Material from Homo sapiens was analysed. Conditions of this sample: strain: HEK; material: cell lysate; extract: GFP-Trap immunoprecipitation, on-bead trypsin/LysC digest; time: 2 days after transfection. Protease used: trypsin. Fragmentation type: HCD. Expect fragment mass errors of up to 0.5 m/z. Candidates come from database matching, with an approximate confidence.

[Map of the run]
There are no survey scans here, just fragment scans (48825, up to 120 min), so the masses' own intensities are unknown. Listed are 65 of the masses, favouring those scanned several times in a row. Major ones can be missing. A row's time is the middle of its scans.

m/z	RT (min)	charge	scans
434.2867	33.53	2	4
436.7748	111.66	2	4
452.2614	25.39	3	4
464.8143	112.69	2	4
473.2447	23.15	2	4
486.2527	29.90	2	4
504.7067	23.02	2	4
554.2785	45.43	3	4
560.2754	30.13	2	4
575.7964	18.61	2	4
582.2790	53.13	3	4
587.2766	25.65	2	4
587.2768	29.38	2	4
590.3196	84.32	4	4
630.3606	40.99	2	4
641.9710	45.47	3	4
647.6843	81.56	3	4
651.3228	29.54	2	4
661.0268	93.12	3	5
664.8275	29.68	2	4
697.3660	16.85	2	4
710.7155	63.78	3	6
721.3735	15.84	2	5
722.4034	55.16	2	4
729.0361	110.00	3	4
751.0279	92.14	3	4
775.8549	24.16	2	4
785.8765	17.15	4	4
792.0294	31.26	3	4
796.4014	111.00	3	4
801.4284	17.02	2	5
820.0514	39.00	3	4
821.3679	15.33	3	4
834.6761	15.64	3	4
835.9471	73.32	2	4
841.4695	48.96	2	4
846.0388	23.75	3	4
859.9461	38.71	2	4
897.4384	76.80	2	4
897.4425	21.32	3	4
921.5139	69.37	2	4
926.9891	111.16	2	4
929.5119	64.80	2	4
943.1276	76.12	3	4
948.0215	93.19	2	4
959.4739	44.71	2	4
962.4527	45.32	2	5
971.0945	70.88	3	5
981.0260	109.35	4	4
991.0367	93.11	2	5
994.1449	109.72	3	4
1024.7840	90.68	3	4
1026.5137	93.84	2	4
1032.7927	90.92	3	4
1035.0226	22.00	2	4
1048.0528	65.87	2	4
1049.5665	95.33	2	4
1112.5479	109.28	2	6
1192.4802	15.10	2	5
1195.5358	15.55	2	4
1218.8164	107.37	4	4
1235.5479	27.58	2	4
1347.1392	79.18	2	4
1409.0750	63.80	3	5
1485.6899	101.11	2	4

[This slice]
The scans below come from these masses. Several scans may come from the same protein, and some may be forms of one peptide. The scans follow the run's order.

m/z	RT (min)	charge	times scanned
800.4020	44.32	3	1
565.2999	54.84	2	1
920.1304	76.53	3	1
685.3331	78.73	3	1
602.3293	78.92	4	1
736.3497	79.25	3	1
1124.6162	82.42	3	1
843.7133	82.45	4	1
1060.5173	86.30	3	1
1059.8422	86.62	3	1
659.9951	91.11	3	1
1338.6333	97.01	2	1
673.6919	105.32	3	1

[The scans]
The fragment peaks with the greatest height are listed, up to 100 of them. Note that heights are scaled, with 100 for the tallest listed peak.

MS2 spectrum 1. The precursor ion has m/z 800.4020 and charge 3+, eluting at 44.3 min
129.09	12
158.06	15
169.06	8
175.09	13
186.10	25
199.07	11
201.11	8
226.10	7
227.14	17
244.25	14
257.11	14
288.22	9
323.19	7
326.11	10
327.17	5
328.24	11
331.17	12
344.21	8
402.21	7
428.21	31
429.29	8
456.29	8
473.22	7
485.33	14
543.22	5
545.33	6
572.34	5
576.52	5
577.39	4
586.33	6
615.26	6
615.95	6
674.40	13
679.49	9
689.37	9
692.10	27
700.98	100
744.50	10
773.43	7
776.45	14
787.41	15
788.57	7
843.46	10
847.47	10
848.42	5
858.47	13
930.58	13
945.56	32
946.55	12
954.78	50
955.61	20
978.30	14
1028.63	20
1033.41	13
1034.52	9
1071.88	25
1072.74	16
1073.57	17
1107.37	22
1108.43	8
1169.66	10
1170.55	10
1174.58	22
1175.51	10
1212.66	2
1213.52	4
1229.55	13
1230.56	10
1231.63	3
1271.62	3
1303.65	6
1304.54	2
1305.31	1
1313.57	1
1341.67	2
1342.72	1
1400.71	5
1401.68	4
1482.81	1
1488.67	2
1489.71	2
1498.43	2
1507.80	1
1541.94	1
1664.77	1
Candidate: NAASFPLRSPQPVCSPAGSEGTPK as its M+1 isotope [90%]
From: Nipped-B-like protein (NIPBL, Q6KC79)
Identified fragments: y2+ (244.25); y4+ (402.21); y9+ (843.46); y10+ (930.58); y11+ (1033.41); y13+ (1229.55); y13++ (615.26); y14++ (679.49); y19++ (954.78); y21++ (1071.88); y22++ (1107.37); b2+ (186.10); b3+ (257.11); b4+ (344.21); b11+ (1169.66); y2-H2O+ (226.10); y2-NH3+ (227.14); y3-NH3+ (328.24); y13-NH3+ (1212.66); y19-H2O++ (945.56); b2-NH3+ (169.06); b4-H2O+ (326.11); b5-H2O+ (473.22); b13-H2O++ (674.40); a2+ (158.06); y1-H2O+ or b3++ (129.09); y11+ isotope (1034.52); y13+ isotope (1230.56)

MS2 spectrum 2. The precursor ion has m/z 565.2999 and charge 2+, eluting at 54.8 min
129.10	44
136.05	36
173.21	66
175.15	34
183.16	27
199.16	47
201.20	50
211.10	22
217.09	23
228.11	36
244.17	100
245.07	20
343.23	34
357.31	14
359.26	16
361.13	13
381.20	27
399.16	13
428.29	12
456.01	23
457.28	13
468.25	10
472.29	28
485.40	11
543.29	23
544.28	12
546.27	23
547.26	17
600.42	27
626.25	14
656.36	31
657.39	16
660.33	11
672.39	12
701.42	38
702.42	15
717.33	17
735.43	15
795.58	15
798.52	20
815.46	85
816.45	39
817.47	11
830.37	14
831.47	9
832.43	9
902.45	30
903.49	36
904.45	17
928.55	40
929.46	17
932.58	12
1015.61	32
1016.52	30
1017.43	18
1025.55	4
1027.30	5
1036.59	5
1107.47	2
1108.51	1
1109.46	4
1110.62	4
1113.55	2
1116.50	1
Candidate: LNDMIDAIPK [99%]
From: Gametogenetin-binding protein 2 (GGNBP2, Q9H3C7)
Identified fragments: y2+ (244.17); y3+ (357.31); y4+ (428.29); y5+ (543.29); y6+ (656.36); y8+ (902.45); y9+ (1016.52); b2+ (228.11); b3+ (343.23); y1-H2O+ (129.10); b2-NH3+ (211.10); b4-NH3+ (457.28); y6+ isotope (657.39); y9+ isotope (1017.43)

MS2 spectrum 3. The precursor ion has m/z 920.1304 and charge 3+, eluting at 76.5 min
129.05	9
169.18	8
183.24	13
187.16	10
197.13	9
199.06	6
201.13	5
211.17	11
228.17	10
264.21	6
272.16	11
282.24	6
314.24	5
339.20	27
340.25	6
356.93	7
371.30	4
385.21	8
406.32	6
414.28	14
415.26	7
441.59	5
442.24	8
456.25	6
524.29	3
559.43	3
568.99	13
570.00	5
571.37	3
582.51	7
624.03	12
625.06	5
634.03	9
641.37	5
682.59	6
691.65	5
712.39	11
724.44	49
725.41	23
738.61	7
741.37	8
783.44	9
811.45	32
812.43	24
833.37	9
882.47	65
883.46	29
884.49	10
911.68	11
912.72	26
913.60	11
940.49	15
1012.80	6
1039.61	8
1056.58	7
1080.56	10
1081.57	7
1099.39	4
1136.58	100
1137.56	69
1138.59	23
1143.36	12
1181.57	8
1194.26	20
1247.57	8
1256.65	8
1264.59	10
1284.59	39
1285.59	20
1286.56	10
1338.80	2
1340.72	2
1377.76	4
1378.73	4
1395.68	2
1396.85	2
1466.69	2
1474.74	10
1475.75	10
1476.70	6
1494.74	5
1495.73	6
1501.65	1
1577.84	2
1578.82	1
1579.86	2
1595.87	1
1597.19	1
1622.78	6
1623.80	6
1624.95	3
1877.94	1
Candidate: RANNNAAVAPTTCPLQPVTDPFAFSR [90%]
From: Protein transport protein Sec16A (SEC16A, O15027)
Identified fragments: y6+ (724.44); y8+ (940.49); y9+ (1039.61); y10+ (1136.58); y10++ (568.99); y11+ (1264.59); y12+ (1377.76); y13+ (1474.74); y14+ (1577.84); b2+ (228.17); b4+ (456.25); b6+ (641.37); b7+ (712.39); b7++ (356.93); b8+ (811.45); b8++ (406.32); b9+ (882.47); b11+ (1080.56); b12+ (1181.57); b13+ (1284.59); b14++ (691.65); b15+ (1494.74); b16+ (1622.78); y11-NH3+ (1247.57); b2-NH3+ (211.17); b13-H2O++ (634.03); b14-H2O++ (682.59); a1+ (129.05); a8+ (783.44); y6+ isotope (725.41); b9+ isotope (883.46); b11+ isotope (1081.57); y10+ isotope (1137.56); b13+ isotope (1285.59); y13+ isotope (1475.75); y14+ isotope (1578.82); b16+ isotope (1623.80)

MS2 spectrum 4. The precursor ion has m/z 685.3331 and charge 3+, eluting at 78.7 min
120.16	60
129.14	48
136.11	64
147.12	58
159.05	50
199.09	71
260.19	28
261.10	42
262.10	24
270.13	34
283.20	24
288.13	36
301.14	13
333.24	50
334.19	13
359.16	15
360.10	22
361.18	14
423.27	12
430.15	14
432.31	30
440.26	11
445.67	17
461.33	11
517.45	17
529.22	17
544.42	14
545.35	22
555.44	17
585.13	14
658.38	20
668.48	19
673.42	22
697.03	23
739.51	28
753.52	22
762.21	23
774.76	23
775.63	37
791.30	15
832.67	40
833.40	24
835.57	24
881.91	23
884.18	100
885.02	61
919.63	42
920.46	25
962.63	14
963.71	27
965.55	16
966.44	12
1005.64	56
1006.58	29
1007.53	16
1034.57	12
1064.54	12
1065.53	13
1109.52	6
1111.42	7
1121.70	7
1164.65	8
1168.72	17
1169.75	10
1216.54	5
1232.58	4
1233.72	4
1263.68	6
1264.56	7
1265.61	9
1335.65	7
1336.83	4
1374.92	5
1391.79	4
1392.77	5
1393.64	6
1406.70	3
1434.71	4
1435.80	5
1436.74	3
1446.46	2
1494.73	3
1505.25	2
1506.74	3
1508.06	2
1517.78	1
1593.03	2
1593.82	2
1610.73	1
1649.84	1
Candidate: [+42.0106]-SSACDAGDHYPLHLLVWK [90%]
From: Ankyrin repeat domain-containing protein 13A (ANKRD13A, Q8IZ07)
Identified fragments: y1+ (147.12); y2+ (333.24); y3+ (432.31); y4+ (545.35); y5+ (658.38); y8+ (1005.64); y9+ (1168.72); y9++ (585.13); y12++ (739.51); y13++ (774.76); y14++ (832.67); y14+++ (555.44); y15++ (884.18); y16++ (919.63); b3+ (288.13); y1-H2O+ (129.14); b2-H2O+ (199.09); b3-H2O+ (270.13); a3+ (260.19); imm Y (136.11); imm W (159.05); y8+ isotope (1006.58); y9+ isotope (1169.75)

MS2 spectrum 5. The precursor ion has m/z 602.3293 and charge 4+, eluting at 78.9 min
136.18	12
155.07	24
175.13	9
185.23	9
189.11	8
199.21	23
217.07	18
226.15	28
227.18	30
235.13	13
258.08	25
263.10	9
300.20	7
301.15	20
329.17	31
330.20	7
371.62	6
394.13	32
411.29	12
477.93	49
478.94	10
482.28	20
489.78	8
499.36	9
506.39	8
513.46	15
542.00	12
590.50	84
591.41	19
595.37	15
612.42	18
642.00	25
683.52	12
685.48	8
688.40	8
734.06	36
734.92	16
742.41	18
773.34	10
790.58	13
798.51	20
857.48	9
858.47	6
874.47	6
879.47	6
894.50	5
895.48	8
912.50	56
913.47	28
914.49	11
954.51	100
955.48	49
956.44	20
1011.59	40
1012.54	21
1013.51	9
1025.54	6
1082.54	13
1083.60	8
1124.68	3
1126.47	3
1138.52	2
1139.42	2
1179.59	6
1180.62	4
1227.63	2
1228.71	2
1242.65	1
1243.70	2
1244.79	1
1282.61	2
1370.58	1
Candidate: KGTVLLADNVICPGAPDFLAHVR [90%]
From: Catechol O-methyltransferase (COMT, P21964)
Identified fragments: y1+ (175.13); y3+ (411.29); y4+ (482.28); y5+ (595.37); y6+ (742.41); y6++ (371.62); y7+ (857.48); y8+ (954.51); y8++ (477.93); y9+ (1025.54); y9++ (513.46); y10+ (1082.54); y10++ (542.00); y11+ (1179.59); y11++ (590.50); y11+++ (394.13); y12+ (1282.61); y12++ (642.00); b5+ (499.36); b6+ (612.42); b7+ (683.52); b8+ (798.51); b9+ (912.50); b10+ (1011.59); b10++ (506.39); b11+ (1124.68); b12+ (1227.63); b9-H2O+ (894.50); b9-NH3+ (895.48); y7+ isotope (858.47); b9+ isotope (913.47); y8+ isotope (955.48); b10+ isotope (1012.54); y10+ isotope (1083.60); y11+ isotope (1180.62)

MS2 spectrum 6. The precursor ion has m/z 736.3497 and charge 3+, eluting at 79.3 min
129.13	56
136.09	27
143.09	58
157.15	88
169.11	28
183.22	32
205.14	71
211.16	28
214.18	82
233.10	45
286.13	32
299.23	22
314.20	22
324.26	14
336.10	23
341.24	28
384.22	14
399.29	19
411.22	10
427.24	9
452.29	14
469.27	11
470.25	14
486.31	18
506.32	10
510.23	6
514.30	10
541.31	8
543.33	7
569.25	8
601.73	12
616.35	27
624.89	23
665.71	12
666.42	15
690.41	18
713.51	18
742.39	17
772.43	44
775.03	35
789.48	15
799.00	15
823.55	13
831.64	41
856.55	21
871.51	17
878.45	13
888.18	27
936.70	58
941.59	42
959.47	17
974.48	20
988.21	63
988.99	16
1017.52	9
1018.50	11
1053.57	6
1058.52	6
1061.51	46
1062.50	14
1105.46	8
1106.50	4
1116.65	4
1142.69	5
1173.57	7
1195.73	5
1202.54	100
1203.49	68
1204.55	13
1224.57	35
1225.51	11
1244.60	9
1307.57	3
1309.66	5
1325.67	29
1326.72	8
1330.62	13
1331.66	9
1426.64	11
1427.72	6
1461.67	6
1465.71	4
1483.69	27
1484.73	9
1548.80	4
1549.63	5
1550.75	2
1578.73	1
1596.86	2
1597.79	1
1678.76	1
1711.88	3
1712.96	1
Candidate: TMCPLLSMKPGEYSYFSPR [90%]
From: Condensin complex subunit 2 (NCAPH, Q15003)
Identified fragments: y4+ (506.32); y9+ (1105.46); y10+ (1202.54); y10++ (601.73); y11+ (1330.62); y11++ (665.71); y12+ (1461.67); y13+ (1548.80); y13++ (775.03); y14++ (831.64); y15++ (888.18); y16++ (936.70); y16+++ (624.89); y17++ (988.21); y18++ (1053.57); b2+ (233.10); b3+ (336.10); y1-H2O+ (157.15); y3-H2O+ (341.24); b11-NH3+ (1142.69); b17-H2O++ (959.47); a2+ (205.14); imm Y (136.09); y9+ isotope (1106.50); y10+ isotope (1203.49); y11+ isotope (1331.66)

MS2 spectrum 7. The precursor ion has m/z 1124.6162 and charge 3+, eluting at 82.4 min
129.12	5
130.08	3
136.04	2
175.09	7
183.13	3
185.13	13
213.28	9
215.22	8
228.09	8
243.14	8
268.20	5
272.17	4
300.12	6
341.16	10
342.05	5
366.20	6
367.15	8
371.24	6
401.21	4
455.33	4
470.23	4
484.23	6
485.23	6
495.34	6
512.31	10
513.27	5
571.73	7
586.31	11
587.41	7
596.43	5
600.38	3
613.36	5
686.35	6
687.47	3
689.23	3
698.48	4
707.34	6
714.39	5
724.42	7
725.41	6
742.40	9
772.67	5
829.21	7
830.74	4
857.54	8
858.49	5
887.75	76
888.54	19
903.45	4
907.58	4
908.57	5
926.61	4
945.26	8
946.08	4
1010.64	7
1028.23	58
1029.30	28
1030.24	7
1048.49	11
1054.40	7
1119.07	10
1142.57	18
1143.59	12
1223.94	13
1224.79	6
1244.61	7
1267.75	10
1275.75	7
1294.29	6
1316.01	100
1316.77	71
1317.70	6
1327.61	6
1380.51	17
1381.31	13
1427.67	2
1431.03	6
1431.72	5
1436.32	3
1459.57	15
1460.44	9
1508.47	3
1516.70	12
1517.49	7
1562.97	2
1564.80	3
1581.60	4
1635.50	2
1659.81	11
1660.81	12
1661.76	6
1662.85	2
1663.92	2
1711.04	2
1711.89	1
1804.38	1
Candidate: LVQNGTEPSSLPFLDPNARPLVPEVSIKTPR [98%]
From: Multifunctional protein CAD (CAD, P27708)
Identified fragments: y1+ (175.09); y2+ (272.17); y14+ (1562.97); y16++ (887.75); y17++ (945.26); y22++ (1223.94); y24++ (1316.01); y25++ (1380.51); y26++ (1431.03); y27++ (1459.57); y28++ (1516.70); b2+ (213.28); b3+ (341.16); b4+ (455.33); b5+ (512.31); b6+ (613.36); b7+ (742.40); b9+ (926.61); b27++ (1436.32); y16-H2O+++ (586.31); b5-NH3+ (495.34); b7-H2O+ (724.42); a2+ (185.13); prec-H2O+++ (1119.07)

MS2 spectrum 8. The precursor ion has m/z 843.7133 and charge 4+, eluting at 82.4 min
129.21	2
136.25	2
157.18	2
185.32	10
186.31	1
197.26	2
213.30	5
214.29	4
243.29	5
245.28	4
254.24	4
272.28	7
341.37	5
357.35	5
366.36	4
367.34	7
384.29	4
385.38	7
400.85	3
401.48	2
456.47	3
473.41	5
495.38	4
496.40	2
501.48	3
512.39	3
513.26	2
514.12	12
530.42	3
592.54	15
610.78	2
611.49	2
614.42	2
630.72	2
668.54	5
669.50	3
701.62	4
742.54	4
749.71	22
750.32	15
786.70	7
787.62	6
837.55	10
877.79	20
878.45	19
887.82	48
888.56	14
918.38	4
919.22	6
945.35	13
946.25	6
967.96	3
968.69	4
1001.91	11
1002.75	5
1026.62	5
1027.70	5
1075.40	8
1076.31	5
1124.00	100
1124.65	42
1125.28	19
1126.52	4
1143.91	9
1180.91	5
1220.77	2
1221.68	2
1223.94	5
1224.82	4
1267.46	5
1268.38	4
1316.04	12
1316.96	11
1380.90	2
Same neutral mass as scan 7, at another charge and at about the same time. Shared peaks include that scan's b2+, b3+, b5+, y2+, y16++, y17++, y22++ and y24++.
Candidate: LVQNGTEPSSLPFLDPNARPLVPEVSIKTPR [99%]
From: Multifunctional protein CAD (CAD, P27708)
Identified fragments: y2+ (272.28); y4+ (501.48); y5+ (614.42); y6+ (701.62); y7++ (400.85); y9+ (1026.62); y9++ (514.12); y16++ (887.82); y17++ (945.35); y18++ (1001.91); y19++ (1075.40); y20+++ (749.71); y22++ (1223.94); y23++ (1267.46); y24++ (1316.04); y24+++ (877.79); b2+ (213.30); b3+ (341.37); b5+ (512.39); y1-H2O+ (157.18); y2-H2O+ (254.24); y11-H2O+ (1220.77); y16-H2O++ (878.45); a2+ (185.32); b21++ or y20++ (1124.00); y11-H2O+ isotope (1221.68)

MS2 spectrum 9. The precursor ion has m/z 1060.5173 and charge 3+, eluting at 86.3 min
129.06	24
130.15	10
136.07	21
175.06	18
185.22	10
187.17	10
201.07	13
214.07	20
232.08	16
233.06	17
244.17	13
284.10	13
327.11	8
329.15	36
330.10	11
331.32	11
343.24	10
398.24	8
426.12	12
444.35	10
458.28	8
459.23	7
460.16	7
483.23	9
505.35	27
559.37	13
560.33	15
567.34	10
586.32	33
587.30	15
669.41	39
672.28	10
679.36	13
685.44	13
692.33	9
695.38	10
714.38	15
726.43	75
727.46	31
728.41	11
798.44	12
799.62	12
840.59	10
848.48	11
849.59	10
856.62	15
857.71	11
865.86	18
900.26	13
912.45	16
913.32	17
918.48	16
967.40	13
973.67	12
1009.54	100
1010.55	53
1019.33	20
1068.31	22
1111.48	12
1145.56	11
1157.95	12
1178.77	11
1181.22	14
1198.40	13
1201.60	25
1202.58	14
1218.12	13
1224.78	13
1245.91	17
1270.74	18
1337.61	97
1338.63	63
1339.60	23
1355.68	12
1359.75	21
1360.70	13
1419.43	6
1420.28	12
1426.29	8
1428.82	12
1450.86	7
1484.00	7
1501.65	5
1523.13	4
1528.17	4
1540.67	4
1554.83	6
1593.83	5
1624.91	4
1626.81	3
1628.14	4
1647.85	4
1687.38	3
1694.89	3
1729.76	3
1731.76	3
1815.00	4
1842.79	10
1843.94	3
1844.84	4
Candidate: VNEDTMELIRGPDGVCIPCQPGEPGQLVGR [90%]
From: Long-chain fatty acid transport protein 4 (SLC27A4, Q6P1M0)
Identified fragments: y1+ (175.06); y2+ (232.08); y4+ (444.35); y7+ (726.43); y9+ (912.45); y10+ (1009.54); y10++ (505.35); y13+ (1337.61); y13++ (669.41); y14+ (1450.86); y21++ (1068.31); y23++ (1181.22); y24++ (1245.91); y27++ (1419.43); y28++ (1484.00); y29++ (1540.67); b2+ (214.07); b3+ (343.24); b4+ (458.28); b10+ (1201.60); b12+ (1355.68); b15+ (1626.81); b16+ (1729.76); b16++ (865.86); b17+ (1842.79); b6-H2O+ (672.28); b26-H2O++ (1359.75); y7+ isotope (727.46); y10+ isotope (1010.55); b10+ isotope (1202.58); y13+ isotope (1338.63); b17+ isotope (1843.94)

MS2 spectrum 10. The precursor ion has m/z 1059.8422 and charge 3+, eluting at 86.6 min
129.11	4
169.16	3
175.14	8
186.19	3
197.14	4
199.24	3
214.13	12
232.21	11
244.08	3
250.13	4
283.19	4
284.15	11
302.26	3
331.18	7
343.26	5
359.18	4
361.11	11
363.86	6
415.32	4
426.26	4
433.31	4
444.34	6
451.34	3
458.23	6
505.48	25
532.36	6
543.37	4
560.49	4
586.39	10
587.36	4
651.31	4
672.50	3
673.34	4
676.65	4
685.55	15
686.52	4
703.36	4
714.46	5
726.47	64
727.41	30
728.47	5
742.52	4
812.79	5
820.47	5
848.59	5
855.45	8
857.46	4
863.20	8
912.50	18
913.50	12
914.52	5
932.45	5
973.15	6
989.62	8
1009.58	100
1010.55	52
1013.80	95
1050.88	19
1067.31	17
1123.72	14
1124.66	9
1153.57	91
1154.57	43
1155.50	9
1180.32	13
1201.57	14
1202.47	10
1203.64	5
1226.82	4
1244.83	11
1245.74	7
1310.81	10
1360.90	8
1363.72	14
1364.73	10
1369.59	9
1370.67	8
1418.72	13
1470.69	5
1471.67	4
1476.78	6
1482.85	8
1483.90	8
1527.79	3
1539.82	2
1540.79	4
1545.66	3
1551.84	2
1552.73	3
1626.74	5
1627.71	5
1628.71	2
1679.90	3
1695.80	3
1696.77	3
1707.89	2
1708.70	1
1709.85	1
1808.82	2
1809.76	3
Candidate: VNEDT[-18.0106]M[+15.9949]ELIRGPDGVCIPCQPGEPGQLVGR [25%] or VNED[-18.0106]TM[+15.9949]ELIRGPDGVCIPCQPGEPGQLVGR [5%] or anything else [70%]
From: Long-chain fatty acid transport protein 4 (SLC27A4, Q6P1M0), if the peptide is right
Identified fragments, taking the likeliest candidate: y1+ (175.14); y2+ (232.21); y3+ (331.18); y4+ (444.34); y7+ (726.47); y7++ (363.86); y8+ (855.45); y9+ (912.50); y10+ (1009.58); y10++ (505.48); y26++ (1360.90); y28++ (1482.85); y29++ (1539.82); b2+ (214.13); b3+ (343.26); b4+ (458.23); b23++ (1226.82); y4-H2O+ (426.26); b2-NH3+ (197.14); a2+ (186.19); y7+ isotope (727.41); y9+ isotope (913.50); y10+ isotope (1010.55)

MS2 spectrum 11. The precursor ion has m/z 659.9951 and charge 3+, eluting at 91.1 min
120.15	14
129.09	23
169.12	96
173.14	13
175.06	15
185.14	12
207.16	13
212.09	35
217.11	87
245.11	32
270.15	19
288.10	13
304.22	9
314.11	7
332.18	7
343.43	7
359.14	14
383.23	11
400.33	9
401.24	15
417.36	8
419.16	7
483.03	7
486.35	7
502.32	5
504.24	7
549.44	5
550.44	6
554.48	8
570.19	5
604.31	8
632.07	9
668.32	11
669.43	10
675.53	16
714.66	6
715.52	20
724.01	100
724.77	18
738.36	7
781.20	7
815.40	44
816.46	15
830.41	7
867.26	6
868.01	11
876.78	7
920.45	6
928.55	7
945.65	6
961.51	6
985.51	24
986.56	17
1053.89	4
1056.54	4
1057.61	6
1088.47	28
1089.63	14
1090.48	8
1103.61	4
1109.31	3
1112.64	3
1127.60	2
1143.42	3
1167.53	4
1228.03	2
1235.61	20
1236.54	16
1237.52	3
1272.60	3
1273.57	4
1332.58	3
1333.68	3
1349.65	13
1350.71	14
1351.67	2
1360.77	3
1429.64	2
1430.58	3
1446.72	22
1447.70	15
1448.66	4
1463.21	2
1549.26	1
Candidate: LMSSLPNFCGIFNHLER [90%]
From: KH domain-containing RNA-binding protein QKI (QKI, Q96PU8)
Identified fragments: y1+ (175.06); y2+ (304.22); y3+ (417.36); y5+ (668.32); y6+ (815.40); y7+ (928.55); y8+ (985.51); y9+ (1088.47); y10+ (1235.61); y11+ (1349.65); y11++ (675.53); y12+ (1446.72); y12++ (724.01); b2+ (245.11); b3+ (332.18); b4+ (419.16); y11-NH3+ (1332.58); y12-NH3+ (1429.64); b3-H2O+ (314.11); b4-H2O+ (401.24); a2+ (217.11); a5+ (504.24); imm F (120.15); y6+ isotope (816.46); y8+ isotope (986.56); y9+ isotope (1089.63); y10+ isotope (1236.54); y11-NH3+ isotope (1333.68); y12+ isotope (1447.70)

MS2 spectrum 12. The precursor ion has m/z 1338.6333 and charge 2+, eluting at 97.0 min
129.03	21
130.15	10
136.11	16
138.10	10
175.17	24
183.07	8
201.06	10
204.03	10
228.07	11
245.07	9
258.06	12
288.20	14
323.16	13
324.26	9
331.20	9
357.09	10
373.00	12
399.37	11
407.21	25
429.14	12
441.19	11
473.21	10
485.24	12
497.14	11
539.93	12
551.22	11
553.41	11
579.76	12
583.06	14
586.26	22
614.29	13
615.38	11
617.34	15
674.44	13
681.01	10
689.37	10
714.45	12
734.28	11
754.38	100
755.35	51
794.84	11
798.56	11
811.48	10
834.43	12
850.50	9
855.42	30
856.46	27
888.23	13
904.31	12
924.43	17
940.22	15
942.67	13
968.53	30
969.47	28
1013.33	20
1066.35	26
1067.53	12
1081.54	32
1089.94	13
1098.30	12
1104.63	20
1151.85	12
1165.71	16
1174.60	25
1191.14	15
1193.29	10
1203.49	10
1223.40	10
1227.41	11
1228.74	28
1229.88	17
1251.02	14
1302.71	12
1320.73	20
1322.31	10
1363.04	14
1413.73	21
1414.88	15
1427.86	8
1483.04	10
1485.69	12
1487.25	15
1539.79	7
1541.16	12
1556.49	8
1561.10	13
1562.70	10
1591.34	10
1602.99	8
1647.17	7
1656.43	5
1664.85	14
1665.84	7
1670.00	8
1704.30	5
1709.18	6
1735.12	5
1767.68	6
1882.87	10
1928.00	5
Candidate: FGSTQEYEACFGQFILTPHIMTR [90%]
From: Multifunctional protein CAD (CAD, P27708)
Identified fragments: y1+ (175.17); y3+ (407.21); y6+ (754.38); y7+ (855.42); y8+ (968.53); y9+ (1081.54); y10+ (1228.74); y12+ (1413.73); y20++ (1193.29); b9+ (1013.33); b8-H2O+ (924.43); imm Y (136.11); y6+ isotope (755.35); y10+ isotope (1229.88); y12+ isotope (1414.88)

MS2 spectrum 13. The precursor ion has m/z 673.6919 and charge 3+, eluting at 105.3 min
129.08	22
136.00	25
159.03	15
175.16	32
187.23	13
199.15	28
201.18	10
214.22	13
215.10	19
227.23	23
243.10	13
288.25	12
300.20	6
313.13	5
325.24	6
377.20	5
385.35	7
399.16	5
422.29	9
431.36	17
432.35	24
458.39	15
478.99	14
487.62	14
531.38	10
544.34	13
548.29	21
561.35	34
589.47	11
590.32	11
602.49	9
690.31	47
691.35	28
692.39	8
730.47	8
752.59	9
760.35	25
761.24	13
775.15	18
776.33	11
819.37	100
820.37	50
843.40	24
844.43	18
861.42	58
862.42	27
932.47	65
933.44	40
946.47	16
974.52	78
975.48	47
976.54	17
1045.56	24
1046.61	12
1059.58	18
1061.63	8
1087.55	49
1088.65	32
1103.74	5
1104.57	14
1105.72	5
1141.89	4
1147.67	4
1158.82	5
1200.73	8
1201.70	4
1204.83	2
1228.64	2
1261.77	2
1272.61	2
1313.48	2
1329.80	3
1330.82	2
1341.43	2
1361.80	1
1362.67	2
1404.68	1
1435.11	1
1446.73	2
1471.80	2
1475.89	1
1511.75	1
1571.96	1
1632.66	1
Candidate: DRYLPDTLLLEECGLLR [90%]
From: Catechol O-methyltransferase (COMT, P21964)
Identified fragments: y1+ (175.16); y2+ (288.25); y3++ (201.18); y4+ (458.39); y5+ (561.35); y6+ (690.31); y7+ (819.37); y8+ (932.47); y9+ (1045.56); y10+ (1158.82); y13+ (1471.80); b4+ (548.29); b6+ (760.35); b7+ (861.42); b7++ (431.36); b8+ (974.52); b8++ (487.62); b9+ (1087.55); b10+ (1200.73); b11+ (1329.80); b7-H2O+ (843.40); b9++ or y5-NH3+ (544.34); imm Y (136.00); b6+ isotope (761.24); y7+ isotope (820.37); b7+ isotope (862.42); y8+ isotope (933.44); b8+ isotope (975.48); y9+ isotope (1046.61); b9+ isotope (1088.65); b10+ isotope (1201.70); b11+ isotope (1330.82)

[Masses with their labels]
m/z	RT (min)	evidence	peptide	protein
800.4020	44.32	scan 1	NAASFPLRSPQPVCSPAGSEGTPK as its M+1 isotope	NIPBL
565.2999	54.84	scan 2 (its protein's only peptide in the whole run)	LNDMIDAIPK	GGNBP2 (rests on one peptide)
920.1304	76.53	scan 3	RANNNAAVAPTTCPLQPVTDPFAFSR	SEC16A
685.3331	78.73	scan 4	[+42.0106]-SSACDAGDHYPLHLLVWK	ANKRD13A
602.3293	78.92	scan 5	KGTVLLADNVICPGAPDFLAHVR	COMT
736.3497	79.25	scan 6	TMCPLLSMKPGEYSYFSPR	NCAPH
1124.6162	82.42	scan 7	LVQNGTEPSSLPFLDPNARPLVPEVSIKTPR	CAD
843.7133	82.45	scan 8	LVQNGTEPSSLPFLDPNARPLVPEVSIKTPR	CAD
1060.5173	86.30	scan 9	VNEDTMELIRGPDGVCIPCQPGEPGQLVGR	SLC27A4
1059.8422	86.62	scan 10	VNEDT[-18.0106]M[+15.9949]ELIRGPDGVCIPCQPGEPGQLVGR (only a guess)	SLC27A4, if the peptide is right
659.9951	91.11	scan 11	LMSSLPNFCGIFNHLER	QKI
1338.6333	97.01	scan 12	FGSTQEYEACFGQFILTPHIMTR	CAD
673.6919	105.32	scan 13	DRYLPDTLLLEECGLLR	COMT

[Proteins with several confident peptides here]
- Scans 5 and 13: 2 peptides of Catechol O-methyltransferase (COMT, P21964). These scans cover residues 195-234 of its 271 residues.
- Scans 7, 8 and 12: 2 peptides of Multifunctional protein CAD (CAD, P27708). These scans cover residues 138-168 and 2152-2174 of its 2225 residues.